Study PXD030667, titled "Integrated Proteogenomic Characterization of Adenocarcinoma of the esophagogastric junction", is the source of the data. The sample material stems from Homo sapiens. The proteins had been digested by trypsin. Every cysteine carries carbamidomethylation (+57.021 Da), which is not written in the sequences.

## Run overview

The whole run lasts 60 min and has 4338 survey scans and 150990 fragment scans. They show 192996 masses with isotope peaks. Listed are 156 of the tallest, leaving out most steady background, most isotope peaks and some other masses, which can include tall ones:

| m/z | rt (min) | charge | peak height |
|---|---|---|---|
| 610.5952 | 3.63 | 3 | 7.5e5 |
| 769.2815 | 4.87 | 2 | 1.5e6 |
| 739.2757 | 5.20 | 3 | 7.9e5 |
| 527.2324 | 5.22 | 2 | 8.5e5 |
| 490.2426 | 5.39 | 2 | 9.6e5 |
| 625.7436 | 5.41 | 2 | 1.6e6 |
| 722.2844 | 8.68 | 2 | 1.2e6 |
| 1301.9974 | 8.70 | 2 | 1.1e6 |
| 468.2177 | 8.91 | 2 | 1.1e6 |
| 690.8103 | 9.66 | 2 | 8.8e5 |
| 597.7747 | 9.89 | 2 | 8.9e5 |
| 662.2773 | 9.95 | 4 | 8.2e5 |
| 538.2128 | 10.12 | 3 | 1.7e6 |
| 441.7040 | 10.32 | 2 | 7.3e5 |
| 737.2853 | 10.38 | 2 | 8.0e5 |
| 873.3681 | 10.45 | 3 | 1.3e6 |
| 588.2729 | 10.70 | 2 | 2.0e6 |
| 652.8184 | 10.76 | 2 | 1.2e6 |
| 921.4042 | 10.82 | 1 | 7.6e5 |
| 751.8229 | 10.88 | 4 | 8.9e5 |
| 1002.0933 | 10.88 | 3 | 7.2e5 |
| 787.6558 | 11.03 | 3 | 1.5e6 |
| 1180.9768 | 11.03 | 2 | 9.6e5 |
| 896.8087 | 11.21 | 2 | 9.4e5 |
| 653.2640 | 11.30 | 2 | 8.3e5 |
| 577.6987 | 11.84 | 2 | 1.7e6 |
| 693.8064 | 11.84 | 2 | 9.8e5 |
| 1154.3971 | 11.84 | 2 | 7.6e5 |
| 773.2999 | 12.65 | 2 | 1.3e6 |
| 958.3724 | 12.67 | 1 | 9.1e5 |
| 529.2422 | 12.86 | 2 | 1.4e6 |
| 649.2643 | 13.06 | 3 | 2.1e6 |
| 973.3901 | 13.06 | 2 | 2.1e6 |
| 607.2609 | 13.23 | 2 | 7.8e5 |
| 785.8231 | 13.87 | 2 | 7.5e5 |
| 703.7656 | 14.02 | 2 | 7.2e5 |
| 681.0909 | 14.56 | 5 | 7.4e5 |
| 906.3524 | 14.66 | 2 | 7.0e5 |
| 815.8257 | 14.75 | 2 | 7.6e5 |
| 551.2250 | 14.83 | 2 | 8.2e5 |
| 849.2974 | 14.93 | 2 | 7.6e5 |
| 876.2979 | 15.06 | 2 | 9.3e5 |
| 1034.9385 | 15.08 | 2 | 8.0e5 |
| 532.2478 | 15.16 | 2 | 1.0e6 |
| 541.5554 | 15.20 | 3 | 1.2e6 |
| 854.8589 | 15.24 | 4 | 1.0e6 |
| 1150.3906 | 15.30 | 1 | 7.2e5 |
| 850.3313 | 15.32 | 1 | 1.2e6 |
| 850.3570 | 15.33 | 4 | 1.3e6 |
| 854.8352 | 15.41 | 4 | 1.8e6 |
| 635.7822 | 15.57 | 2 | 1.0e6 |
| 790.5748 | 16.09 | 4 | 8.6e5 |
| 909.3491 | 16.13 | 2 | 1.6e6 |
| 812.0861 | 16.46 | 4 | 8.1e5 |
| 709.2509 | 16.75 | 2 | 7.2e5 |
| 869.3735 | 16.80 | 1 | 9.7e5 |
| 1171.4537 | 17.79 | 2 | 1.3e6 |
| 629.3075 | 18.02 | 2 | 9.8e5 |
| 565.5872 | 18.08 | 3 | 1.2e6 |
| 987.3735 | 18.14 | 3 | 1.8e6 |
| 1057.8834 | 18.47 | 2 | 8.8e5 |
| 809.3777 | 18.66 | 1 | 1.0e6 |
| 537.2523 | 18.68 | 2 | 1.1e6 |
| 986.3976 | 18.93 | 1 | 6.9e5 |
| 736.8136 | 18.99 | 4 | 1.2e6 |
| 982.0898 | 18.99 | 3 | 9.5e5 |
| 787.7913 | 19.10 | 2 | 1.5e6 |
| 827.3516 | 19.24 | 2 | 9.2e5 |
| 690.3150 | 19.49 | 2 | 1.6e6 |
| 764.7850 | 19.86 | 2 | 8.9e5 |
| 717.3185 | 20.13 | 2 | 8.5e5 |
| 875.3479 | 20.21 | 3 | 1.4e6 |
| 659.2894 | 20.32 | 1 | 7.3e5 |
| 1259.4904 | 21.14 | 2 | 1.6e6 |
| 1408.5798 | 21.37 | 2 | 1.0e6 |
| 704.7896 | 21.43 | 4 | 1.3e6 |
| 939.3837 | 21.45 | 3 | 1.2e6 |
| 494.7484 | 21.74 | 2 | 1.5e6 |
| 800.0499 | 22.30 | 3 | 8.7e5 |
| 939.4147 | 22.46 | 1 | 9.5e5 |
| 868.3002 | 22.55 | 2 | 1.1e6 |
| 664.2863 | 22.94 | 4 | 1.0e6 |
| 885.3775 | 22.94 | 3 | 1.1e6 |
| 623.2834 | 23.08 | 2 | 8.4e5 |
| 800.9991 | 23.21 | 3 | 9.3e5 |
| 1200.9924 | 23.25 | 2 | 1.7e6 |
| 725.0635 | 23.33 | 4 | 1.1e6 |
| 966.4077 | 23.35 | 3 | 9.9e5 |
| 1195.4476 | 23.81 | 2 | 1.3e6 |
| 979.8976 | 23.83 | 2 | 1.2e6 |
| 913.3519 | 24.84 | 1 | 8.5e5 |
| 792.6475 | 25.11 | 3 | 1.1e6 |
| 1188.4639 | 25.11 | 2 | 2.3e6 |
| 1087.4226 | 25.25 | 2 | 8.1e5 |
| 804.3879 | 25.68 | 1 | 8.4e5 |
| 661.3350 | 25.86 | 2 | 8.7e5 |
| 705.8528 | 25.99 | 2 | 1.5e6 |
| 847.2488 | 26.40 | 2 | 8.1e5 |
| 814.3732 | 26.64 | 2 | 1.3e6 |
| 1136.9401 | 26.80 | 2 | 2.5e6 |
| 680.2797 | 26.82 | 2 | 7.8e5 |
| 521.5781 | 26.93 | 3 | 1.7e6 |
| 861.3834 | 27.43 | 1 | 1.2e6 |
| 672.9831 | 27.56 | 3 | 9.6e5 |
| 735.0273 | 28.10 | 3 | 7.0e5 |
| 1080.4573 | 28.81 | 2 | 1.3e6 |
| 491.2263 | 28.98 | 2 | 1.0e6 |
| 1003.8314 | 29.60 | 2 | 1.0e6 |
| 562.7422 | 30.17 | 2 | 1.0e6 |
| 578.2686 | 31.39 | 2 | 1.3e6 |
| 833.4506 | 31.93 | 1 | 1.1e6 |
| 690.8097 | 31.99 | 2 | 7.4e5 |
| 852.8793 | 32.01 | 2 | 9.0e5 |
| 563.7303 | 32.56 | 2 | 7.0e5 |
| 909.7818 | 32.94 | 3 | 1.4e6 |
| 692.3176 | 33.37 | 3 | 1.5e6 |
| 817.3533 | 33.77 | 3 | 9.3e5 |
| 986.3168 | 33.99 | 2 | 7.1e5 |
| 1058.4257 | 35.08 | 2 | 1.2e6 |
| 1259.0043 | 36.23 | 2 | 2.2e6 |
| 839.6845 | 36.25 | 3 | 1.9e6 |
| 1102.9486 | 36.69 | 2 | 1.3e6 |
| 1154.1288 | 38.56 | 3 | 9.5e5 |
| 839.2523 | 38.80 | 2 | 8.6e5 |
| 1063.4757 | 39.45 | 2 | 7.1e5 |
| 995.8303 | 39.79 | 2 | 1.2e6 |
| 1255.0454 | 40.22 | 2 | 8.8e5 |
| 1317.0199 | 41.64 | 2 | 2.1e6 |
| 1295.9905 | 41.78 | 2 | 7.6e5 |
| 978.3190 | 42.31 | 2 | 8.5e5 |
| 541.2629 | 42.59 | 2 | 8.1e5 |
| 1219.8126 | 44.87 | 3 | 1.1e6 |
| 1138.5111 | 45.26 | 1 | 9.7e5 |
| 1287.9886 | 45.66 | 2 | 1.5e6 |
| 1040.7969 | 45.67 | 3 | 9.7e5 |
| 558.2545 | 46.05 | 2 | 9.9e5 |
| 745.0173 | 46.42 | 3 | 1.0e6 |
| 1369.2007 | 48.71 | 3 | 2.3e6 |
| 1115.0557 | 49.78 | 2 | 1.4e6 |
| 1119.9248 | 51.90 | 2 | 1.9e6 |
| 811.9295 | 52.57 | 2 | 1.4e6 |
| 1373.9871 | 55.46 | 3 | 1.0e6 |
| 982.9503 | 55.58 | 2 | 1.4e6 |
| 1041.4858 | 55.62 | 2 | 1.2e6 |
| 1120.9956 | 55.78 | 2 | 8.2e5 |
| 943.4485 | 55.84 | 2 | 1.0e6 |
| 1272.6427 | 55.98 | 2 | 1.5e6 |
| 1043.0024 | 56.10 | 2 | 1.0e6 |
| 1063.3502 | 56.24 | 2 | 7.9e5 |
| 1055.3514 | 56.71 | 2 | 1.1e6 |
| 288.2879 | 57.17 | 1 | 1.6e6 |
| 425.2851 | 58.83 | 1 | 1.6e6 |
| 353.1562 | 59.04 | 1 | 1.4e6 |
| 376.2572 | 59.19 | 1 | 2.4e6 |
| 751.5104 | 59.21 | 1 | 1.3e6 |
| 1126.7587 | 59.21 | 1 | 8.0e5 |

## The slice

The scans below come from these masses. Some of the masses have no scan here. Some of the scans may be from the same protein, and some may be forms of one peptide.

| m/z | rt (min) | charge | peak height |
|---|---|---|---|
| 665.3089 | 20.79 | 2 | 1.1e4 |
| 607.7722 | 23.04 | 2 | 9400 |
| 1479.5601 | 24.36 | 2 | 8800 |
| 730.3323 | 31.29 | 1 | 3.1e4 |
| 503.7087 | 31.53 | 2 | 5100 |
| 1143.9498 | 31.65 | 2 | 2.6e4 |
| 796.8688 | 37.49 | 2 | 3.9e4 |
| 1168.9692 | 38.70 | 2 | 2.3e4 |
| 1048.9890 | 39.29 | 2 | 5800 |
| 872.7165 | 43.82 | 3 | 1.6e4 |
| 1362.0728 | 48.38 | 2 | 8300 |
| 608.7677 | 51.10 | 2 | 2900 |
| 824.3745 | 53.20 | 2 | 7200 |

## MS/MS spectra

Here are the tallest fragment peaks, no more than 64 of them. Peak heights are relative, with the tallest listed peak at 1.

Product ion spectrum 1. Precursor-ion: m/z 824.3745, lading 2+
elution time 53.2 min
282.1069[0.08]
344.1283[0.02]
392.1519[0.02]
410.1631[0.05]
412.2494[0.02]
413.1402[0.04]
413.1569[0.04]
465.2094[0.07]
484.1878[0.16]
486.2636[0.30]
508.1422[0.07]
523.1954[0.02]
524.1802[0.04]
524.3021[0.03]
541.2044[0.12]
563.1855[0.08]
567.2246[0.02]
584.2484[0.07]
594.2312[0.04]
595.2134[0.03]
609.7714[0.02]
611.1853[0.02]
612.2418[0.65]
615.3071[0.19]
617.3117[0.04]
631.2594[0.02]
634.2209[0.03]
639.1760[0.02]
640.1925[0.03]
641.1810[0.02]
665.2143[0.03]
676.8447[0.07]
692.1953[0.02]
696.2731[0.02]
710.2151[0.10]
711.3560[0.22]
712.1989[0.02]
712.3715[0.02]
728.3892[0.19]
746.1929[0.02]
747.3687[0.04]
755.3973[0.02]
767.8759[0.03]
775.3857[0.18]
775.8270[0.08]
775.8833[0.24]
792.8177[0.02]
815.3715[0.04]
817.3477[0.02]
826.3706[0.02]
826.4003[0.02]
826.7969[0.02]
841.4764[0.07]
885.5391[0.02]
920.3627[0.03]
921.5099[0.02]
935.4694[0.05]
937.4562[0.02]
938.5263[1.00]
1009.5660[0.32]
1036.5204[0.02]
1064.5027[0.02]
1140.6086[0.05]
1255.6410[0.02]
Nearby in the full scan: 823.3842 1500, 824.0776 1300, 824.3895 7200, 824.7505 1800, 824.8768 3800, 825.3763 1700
Hits:
- GAS(ph)PDMAPILEPVDR - secure
Source protein: Protein prune homolog 2 (PRUNE2, Q8WUY3)
Peak assignments:
486.2636,y4
615.3071,y5
728.3892,y6
841.4764,y7
938.5263,y8
1009.5660,y9
1140.6086,y10
1255.6410,y11
676.8447,y12++
508.1422,b5
639.1760,b6
710.2151,b7
920.3627,b9
711.3560,y6-NH3
921.5099,y8-NH3
410.1631,b5-H3PO4
541.2044,b6-H3PO4
612.2418,b7-H3PO4
935.4694,b10-H3PO4
1064.5027,b11-H3PO4
611.1853,a6
775.3857,p-H3PO4++
815.3715,p-H2O++
344.1283,internal-PDM
775.8833,p-H3PO4++ isotope

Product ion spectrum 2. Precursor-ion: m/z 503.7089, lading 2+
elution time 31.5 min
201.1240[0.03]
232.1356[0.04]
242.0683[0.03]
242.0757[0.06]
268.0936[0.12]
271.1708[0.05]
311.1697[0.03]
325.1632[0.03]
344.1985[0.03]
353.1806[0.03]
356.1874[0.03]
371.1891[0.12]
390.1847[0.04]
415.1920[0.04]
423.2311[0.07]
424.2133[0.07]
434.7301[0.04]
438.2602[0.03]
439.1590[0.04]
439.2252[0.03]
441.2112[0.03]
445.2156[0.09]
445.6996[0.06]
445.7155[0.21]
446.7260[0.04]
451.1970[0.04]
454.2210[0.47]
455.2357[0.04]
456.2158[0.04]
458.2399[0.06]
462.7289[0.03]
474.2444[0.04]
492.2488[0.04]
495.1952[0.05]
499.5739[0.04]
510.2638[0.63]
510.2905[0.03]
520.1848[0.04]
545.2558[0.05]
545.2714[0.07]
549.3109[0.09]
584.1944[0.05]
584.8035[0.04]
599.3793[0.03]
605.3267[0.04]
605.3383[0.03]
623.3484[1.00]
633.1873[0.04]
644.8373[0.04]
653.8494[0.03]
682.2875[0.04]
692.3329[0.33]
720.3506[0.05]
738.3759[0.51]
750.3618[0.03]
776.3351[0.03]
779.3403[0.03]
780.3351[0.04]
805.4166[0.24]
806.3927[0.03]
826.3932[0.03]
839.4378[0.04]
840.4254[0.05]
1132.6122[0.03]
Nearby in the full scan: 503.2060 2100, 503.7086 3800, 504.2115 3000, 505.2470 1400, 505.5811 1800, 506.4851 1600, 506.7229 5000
Hits:
- S(ph)TDISTFR - favoured
- ST(ph)DISTFR - outside chance
These differ only in where the modification sits.
Source protein: GH3 domain-containing protein (GHDC, Q8N2G8), if the peptide is right
Peak assignments (top candidate):
423.2311,y3
510.2638,y4
623.3484,y5
738.3759,y6
584.1944,b5
492.2488,y4-H2O
605.3383,y5-H2O
495.1952,p-NH3++
201.1240,internal-IS

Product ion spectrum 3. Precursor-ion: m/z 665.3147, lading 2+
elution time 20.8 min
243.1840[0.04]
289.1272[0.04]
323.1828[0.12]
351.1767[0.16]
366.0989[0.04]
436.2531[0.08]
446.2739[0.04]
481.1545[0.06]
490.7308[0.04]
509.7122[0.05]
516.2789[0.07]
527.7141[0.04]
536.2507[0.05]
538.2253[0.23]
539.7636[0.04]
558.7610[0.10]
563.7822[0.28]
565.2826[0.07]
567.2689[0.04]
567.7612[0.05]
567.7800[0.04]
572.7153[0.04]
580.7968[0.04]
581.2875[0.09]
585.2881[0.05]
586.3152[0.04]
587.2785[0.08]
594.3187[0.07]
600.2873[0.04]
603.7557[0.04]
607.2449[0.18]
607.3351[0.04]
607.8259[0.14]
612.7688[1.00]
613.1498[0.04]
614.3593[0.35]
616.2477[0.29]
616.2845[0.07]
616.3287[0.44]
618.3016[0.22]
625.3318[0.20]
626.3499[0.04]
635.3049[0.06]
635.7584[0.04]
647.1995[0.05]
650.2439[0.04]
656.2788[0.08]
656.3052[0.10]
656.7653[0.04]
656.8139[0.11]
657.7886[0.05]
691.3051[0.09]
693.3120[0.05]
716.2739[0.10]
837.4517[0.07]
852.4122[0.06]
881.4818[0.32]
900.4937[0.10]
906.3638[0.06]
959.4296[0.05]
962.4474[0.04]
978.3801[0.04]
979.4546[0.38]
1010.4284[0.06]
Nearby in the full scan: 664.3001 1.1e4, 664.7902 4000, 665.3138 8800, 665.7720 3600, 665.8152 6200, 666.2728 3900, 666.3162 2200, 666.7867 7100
Hits:
- VGGHPTS(ph)PAALSR - probable
- VGGHPT(ph)SPAALSR - outside chance
These differ only in where the modification sits.
Source protein: Dapper homolog 3 (DACT3, Q96B18)
Peak assignments (top candidate):
446.2739,y4
614.3593,y6
979.4546,y9
558.7610,y10++
351.1767,b4
716.2739,b7
881.4818,y9-H3PO4
618.3016,b7-H3PO4
323.1828,a4
616.3287,p-H3PO4++
656.3052,p-H2O++

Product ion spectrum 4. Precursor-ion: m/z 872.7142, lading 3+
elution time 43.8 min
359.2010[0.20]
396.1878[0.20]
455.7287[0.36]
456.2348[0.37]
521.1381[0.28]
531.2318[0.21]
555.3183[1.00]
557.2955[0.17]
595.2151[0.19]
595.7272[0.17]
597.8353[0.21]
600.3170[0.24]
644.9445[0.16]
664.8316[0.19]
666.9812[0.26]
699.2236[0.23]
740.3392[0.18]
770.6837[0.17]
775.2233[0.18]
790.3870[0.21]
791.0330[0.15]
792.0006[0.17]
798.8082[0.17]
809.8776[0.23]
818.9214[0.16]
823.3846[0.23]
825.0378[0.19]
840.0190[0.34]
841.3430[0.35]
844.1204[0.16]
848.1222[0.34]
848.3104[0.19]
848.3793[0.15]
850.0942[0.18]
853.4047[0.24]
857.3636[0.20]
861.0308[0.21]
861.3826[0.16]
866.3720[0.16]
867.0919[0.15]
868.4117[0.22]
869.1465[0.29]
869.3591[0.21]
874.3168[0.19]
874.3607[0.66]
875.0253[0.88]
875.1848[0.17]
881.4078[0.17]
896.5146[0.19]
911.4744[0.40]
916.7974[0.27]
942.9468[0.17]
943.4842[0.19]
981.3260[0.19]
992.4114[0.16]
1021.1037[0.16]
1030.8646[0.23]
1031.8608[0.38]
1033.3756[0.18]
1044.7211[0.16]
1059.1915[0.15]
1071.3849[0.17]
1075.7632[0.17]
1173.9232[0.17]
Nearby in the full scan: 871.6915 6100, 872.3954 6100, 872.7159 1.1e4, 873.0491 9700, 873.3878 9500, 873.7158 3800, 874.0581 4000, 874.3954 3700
Hits:
- DTHS(ph)PDAPAASGTSESEALISHLDK - uncertain
- DT(ph)HSPDAPAASGTSESEALISHLDK - outside chance
These differ only in where the modification sits.
Source protein: Protein prune homolog 2 (PRUNE2, Q8WUY3), if the peptide is right
Peak assignments (top candidate):
896.5146,y8
664.8316,y12++
521.1381,b4
874.3607,b9-H3PO4

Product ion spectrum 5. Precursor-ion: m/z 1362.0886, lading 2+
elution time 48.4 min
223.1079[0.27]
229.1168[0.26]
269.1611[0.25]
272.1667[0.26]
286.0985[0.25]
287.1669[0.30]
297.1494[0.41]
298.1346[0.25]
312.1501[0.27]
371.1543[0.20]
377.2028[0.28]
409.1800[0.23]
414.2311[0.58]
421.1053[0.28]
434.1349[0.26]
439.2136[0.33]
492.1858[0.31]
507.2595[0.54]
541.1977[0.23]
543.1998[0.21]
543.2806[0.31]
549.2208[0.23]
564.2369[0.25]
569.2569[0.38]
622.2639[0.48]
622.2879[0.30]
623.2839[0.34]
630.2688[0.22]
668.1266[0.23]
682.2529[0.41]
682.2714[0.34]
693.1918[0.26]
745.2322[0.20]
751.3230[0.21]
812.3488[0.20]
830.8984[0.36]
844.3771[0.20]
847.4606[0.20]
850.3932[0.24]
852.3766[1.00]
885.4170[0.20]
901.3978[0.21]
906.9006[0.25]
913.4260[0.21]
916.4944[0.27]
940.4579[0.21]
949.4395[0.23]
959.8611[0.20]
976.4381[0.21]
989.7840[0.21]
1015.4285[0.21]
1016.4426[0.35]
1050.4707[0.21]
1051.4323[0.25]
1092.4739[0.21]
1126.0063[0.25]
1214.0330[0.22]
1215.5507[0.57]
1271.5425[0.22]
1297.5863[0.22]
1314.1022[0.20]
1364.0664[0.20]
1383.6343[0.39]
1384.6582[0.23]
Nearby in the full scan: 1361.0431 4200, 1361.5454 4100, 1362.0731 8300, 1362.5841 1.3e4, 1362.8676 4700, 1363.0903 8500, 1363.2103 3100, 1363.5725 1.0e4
Hits:
- NSLVESS(ph)PSTEEPASLYTEDMTQK - uncertain
- NSLVESSPS(ph)TEEPASLYTEDMTQK - outside chance
- NSLVES(ph)SPSTEEPASLYTEDMTQK - outside chance
- NSLVESSPST(ph)EEPASLYTEDMTQK - outside chance
These differ only in where the modification sits.
Source protein: Protein prune homolog 2 (PRUNE2, Q8WUY3)
Peak assignments (top candidate):
507.2595,y4
622.2879,y5
751.3230,y6
852.3766,y7
1015.4285,y8
1215.5507,y10
1383.6343,y12
414.2311,b4
543.2806,b5
812.3488,y14-H2O++
906.9006,y16-NH3++
298.1346,b3-NH3
287.1669,a3

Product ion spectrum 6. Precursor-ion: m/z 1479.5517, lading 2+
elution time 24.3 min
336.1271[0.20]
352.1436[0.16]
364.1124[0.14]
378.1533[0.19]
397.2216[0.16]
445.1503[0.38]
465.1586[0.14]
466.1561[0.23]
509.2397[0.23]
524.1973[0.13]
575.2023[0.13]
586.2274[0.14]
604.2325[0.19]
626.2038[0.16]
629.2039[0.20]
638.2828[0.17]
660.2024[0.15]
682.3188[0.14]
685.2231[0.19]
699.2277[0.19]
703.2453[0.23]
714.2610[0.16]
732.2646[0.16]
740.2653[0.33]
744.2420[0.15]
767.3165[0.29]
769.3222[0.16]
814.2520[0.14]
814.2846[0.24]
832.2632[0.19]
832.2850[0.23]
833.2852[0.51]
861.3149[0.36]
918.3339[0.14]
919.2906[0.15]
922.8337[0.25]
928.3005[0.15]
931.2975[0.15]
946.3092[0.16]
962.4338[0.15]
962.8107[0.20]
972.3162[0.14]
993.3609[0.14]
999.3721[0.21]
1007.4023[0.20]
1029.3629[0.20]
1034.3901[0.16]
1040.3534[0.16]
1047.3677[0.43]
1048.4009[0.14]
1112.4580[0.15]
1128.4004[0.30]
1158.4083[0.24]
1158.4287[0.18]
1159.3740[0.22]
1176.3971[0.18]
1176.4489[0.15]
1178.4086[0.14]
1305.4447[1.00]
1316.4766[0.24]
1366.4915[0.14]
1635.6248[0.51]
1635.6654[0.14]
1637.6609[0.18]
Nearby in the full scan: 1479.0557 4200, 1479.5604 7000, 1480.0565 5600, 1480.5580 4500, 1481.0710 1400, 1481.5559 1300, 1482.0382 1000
Hits:
- GEEEEEEEEDEPVPEAPS(ph)PT(ph)QERR at M+1 - uncertain
- GEEEEEEEEDEPVPEAPS(ph)PT(ph)Q(deam)ERR - outside chance
A deamidated peptide is hard to tell from a heavier isotope of the unmodified one.
Source protein: CAP-Gly domain-containing linker protein 3 (CLIP3, Q96DZ5), if the peptide is right
Peak assignments (top candidate):
769.3222,y5
445.1503,b4
703.2453,b6
832.2850,b7
685.2231,b6-H2O
814.2846,b7-H2O
833.2852,b7 isotope

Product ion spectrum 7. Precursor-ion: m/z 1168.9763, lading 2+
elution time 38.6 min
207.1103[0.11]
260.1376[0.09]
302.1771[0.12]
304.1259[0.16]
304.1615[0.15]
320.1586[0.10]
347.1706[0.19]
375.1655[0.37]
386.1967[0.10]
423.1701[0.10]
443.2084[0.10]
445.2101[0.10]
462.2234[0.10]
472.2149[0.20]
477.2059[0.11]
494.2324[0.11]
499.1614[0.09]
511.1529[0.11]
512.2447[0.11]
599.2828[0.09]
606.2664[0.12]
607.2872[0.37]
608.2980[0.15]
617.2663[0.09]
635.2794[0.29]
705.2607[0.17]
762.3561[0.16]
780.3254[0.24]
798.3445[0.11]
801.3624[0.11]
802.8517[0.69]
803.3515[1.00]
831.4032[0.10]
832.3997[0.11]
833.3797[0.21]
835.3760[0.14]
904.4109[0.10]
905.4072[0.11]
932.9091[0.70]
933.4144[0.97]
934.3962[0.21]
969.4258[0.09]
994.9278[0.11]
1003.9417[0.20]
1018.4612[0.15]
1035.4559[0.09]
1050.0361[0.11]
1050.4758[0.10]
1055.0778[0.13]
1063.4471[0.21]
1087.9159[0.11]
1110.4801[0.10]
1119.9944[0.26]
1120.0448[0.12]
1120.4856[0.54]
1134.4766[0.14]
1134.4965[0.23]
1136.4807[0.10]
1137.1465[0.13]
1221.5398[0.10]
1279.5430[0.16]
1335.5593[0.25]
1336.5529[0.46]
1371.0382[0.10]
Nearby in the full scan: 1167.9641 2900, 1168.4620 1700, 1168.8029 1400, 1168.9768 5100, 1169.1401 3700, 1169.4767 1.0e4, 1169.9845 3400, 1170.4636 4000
Hits:
- S(ph)FSAPYPTAGGSAGPEACSSAER - favoured
- SFS(ph)APYPTAGGSAGPEACSSAER - outside chance
These differ only in where the modification sits.
Source protein: Dapper homolog 3 (DACT3, Q96B18)
Peak assignments (top candidate):
304.1615,y2
780.3254,y7
1063.4471,y10
1134.4766,y11
1335.5593,y14
802.8517,y17++
932.9091,y19++
304.1259,b3-H3PO4
375.1655,b4-H3PO4
472.2149,b5-H3PO4
635.2794,b6-H3PO4
833.3797,b8-H3PO4
904.4109,b9-H3PO4
1018.4612,b11-H3PO4
1119.9944,p-H3PO4++
803.3515,y17++ isotope
905.4072,b9-H3PO4 isotope
933.4144,y19++ isotope

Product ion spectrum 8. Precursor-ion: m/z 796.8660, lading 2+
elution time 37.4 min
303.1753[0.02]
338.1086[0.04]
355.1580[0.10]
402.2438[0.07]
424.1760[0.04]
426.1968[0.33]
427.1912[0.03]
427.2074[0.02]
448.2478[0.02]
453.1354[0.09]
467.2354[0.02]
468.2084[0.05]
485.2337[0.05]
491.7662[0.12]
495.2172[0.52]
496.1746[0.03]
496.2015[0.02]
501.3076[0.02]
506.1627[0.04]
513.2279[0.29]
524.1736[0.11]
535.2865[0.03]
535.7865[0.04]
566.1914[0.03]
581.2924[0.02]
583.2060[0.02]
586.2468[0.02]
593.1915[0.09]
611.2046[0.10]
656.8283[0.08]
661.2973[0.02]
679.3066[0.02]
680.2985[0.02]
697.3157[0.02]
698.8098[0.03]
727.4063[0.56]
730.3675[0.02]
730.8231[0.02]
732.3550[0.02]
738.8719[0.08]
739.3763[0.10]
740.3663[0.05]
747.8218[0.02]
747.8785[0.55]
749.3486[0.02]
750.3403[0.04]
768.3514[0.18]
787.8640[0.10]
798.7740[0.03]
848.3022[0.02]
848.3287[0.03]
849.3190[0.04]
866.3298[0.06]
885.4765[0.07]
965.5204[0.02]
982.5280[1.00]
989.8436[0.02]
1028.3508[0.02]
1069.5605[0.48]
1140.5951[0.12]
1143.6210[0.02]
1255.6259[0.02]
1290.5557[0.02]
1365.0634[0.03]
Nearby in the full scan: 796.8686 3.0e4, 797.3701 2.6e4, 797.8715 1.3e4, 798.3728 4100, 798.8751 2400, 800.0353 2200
Hits:
- S(ph)LGDASPSAPEVVGAR - secure
Source protein: Dapper homolog 3 (DACT3, Q96B18)
Peak assignments:
303.1753,y3
402.2438,y4
501.3076,y5
727.4063,y7
885.4765,y9
982.5280,y10
491.7662,y10++
1069.5605,y11
535.2865,y11++
1140.5951,y12
1255.6259,y13
656.8283,y14++
338.1086,b3
453.1354,b4
524.1736,b5
611.2046,b6
866.3298,b9
1290.5557,b13
355.1580,b4-H3PO4
426.1968,b5-H3PO4
506.1627,b5-H2O
513.2279,b6-H3PO4
593.1915,b6-H2O
697.3157,b8-H3PO4
768.3514,b9-H3PO4
496.1746,a5
583.2060,a6
747.8785,p-H3PO4++
787.8640,p-H2O++
581.2924,internal-PSAPEV
535.7865,y11++ isotope

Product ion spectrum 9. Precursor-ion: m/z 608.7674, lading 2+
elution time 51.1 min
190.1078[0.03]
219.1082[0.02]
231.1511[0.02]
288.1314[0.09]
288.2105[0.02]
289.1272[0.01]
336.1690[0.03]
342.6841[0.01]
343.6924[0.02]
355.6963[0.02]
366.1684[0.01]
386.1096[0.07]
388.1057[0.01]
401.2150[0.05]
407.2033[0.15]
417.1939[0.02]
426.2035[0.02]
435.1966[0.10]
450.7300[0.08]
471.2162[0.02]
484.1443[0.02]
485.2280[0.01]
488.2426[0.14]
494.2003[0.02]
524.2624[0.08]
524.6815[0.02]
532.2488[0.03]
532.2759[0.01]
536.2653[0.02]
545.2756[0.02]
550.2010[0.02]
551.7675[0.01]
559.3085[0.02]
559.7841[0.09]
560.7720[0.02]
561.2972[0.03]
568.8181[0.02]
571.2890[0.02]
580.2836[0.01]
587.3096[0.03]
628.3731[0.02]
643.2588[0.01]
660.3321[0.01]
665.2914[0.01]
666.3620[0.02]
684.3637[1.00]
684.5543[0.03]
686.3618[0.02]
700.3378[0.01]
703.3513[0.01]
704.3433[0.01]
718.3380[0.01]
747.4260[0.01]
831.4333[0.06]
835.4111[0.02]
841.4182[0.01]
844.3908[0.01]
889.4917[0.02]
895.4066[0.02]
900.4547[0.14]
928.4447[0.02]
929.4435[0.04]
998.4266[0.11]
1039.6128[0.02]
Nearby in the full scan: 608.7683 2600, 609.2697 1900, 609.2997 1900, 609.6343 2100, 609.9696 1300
Hits:
- AFS(ph)FPVSPER - secure
Source protein: Dapper homolog 3 (DACT3, Q96B18)
Peak assignments:
401.2150,y3
488.2426,y4
587.3096,y5
684.3637,y6
342.6841,y6++
831.4333,y7
998.4266,y8
219.1082,b2
386.1096,b3
471.2162,y4-NH3
666.3620,y6-H2O
900.4547,y8-H3PO4
450.7300,y8-H3PO4++
524.2624,y9-H3PO4++
288.1314,b3-H3PO4
435.1966,b4-H3PO4
532.2488,b5-H3PO4
559.7841,p-H3PO4++

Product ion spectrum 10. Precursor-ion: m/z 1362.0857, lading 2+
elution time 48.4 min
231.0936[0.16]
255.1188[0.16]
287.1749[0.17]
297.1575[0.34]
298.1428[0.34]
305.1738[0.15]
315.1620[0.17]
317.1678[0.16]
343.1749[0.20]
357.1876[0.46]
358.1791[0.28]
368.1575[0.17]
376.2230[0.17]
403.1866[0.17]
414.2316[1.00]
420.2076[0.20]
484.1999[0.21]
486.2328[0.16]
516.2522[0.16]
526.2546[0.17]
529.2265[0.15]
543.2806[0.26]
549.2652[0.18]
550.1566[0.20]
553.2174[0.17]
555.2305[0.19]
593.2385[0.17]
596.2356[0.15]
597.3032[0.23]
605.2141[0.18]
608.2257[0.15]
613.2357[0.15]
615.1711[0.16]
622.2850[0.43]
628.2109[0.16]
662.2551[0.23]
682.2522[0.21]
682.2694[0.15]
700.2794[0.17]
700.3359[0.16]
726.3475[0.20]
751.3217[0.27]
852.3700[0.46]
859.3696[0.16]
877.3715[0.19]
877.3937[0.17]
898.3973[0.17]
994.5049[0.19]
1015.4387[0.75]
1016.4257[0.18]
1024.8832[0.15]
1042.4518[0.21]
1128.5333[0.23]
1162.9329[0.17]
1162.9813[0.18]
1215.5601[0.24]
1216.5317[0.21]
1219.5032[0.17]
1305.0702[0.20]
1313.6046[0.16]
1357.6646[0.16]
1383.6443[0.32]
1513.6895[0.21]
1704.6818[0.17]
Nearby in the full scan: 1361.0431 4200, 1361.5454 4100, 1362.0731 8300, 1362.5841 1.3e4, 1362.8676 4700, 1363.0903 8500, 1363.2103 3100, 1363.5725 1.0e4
Hits:
- NSLVESS(ph)PSTEEPASLYTEDMTQK - favoured
- NSLVESSPS(ph)TEEPASLYTEDMTQK - outside chance
- NSLVESSPST(ph)EEPASLYTEDMTQK - outside chance
- NSLVES(ph)SPSTEEPASLYTEDMTQK - outside chance
These differ only in where the modification sits.
Source protein: Protein prune homolog 2 (PRUNE2, Q8WUY3)
Peak assignments (top candidate):
376.2230,y3
622.2850,y5
751.3217,y6
852.3700,y7
1015.4387,y8
1128.5333,y9
1215.5601,y10
1383.6443,y12
1305.0702,y23++
315.1620,b3
414.2316,b4
543.2806,b5
297.1575,b3-H2O
298.1428,b3-NH3
526.2546,b5-NH3
287.1749,a3

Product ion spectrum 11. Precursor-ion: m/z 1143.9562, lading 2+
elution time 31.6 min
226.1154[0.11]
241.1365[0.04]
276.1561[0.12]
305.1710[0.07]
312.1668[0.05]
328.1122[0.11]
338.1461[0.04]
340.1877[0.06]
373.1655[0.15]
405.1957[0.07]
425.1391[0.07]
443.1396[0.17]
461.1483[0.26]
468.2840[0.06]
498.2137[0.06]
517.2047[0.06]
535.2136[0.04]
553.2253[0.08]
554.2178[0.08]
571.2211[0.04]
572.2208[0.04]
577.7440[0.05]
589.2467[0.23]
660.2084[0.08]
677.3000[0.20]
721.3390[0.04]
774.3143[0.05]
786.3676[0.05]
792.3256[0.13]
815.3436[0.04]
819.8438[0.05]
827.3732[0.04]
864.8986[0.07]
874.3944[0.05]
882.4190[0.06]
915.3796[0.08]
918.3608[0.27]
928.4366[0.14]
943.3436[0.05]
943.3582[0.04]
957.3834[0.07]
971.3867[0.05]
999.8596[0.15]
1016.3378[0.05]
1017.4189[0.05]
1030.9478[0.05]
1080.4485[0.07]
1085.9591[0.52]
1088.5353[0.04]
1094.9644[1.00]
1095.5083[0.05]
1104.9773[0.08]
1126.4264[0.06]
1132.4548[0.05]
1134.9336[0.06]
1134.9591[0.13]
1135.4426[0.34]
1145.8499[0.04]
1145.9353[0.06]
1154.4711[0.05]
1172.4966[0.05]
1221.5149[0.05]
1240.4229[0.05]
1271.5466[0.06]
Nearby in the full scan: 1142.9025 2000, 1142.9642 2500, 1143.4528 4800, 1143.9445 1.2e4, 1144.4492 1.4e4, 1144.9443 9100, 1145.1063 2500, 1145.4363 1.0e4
Hits: unidentified

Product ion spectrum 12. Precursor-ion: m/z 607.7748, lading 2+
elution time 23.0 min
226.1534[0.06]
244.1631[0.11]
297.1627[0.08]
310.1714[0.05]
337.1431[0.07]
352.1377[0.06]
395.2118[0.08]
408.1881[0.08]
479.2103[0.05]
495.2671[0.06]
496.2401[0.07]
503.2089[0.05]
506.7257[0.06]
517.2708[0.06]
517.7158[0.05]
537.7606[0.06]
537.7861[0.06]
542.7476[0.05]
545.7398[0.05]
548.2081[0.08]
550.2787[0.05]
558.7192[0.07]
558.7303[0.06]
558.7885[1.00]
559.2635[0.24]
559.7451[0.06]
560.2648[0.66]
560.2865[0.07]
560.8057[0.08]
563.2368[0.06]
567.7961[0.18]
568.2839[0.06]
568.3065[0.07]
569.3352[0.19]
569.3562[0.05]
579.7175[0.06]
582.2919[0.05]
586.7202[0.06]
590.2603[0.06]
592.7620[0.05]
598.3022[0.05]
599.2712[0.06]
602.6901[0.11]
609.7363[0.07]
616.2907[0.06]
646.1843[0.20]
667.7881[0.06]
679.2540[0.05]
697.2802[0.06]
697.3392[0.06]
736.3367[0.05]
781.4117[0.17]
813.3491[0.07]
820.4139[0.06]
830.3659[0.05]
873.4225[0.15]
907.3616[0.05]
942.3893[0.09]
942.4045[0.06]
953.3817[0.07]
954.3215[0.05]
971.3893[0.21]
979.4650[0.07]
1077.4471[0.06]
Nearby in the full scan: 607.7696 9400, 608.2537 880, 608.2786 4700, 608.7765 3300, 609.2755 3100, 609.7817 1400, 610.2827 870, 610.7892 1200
Hits:
- RAS(ph)DSVFQPK - favoured
- RASDS(ph)VFQPK - outside chance
These differ only in where the modification sits.
Source protein: Protein prune homolog 2 (PRUNE2, Q8WUY3)
Peak assignments (top candidate):
244.1631,y2
820.4139,y7
971.3893,b8
226.1534,y2-H2O
297.1627,b3-H3PO4
598.3022,b6-H3PO4
679.2540,b6-NH3
873.4225,b8-H3PO4
953.3817,b8-H2O
558.7885,p-H3PO4++
599.2712,p-NH3++

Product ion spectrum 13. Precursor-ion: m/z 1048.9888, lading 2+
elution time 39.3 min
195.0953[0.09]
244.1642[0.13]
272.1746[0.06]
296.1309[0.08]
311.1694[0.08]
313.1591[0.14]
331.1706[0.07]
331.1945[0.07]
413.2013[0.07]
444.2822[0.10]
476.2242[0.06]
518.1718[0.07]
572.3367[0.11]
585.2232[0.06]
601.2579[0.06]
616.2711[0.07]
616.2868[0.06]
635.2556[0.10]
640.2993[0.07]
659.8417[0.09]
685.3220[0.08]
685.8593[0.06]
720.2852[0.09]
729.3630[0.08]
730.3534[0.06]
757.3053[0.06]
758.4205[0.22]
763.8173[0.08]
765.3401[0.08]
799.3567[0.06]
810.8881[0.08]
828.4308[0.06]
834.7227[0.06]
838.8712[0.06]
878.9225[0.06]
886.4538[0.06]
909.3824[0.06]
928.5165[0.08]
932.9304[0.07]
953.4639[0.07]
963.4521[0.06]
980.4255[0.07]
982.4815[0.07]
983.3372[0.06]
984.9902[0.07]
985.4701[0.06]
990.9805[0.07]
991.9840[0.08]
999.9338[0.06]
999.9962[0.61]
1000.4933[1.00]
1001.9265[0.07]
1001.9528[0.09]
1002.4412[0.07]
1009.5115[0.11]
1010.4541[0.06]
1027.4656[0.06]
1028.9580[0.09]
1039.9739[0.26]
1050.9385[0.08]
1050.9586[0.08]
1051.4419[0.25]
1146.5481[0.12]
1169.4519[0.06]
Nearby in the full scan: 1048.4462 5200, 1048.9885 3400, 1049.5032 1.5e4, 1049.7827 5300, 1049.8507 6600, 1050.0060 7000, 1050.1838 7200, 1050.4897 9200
Hits:
- RSS(ph)PETGTTGDVAWQISPK - uncertain
- RSSPET(ph)GTTGDVAWQISPK - outside chance
- RSSPETGT(ph)TGDVAWQISPK - outside chance
- RSSPETGTT(ph)GDVAWQISPK - outside chance
These differ only in where the modification sits.
Source protein: Protein prune homolog 2 (PRUNE2, Q8WUY3)
Peak assignments (top candidate):
244.1642,y2
331.1945,y3
444.2822,y4
572.3367,y5
758.4205,y6
928.5165,y8
1169.4519,b11
585.2232,b11++
313.1591,b3-H3PO4
640.2993,b6-H3PO4
999.9962,p-H3PO4++
1039.9739,p-H2O++
1000.4933,p-H3PO4++ isotope

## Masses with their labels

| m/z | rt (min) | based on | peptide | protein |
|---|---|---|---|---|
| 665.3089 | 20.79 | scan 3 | VGGHPTS(ph)PAALSR (site uncertain) | DACT3 |
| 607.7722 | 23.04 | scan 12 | RAS(ph)DSVFQPK (site uncertain) | PRUNE2 |
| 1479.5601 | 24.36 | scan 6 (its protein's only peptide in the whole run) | GEEEEEEEEDEPVPEAPS(ph)PT(ph)QERR at M+1 (only a guess) | CLIP3, if the peptide is right (rests on one peptide) |
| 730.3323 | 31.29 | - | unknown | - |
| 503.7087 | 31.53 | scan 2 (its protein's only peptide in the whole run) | S(ph)TDISTFR (uncertain) | GHDC, if the peptide is right (rests on one peptide) |
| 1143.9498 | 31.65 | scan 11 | unknown | - |
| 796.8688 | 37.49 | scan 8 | S(ph)LGDASPSAPEVVGAR | DACT3 |
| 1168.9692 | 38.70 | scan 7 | S(ph)FSAPYPTAGGSAGPEACSSAER (site uncertain) | DACT3 |
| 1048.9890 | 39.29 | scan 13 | RSS(ph)PETGTTGDVAWQISPK (site uncertain) | PRUNE2 |
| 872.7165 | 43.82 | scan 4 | DTHS(ph)PDAPAASGTSESEALISHLDK (only a guess) | PRUNE2, if the peptide is right |
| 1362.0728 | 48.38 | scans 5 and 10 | NSLVESS(ph)PSTEEPASLYTEDMTQK (site uncertain) | PRUNE2 |
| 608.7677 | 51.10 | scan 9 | AFS(ph)FPVSPER | DACT3 |
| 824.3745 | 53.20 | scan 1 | GAS(ph)PDMAPILEPVDR | PRUNE2 |

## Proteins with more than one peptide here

- Scans 1, 5, 10, 12 and 13: 4 peptides of Protein prune homolog 2 (PRUNE2, Q8WUY3). These scans cover residues 614-637, 697-706, 1787-1805 and 2209-2223 of its 3088 residues. Scan 4 may belong here too.
- Scans 3, 7, 8 and 9: 4 peptides of Dapper homolog 3 (DACT3, Q96B18). These scans cover residues 4-13, 165-180, 186-208 and 310-322 of its 629 residues.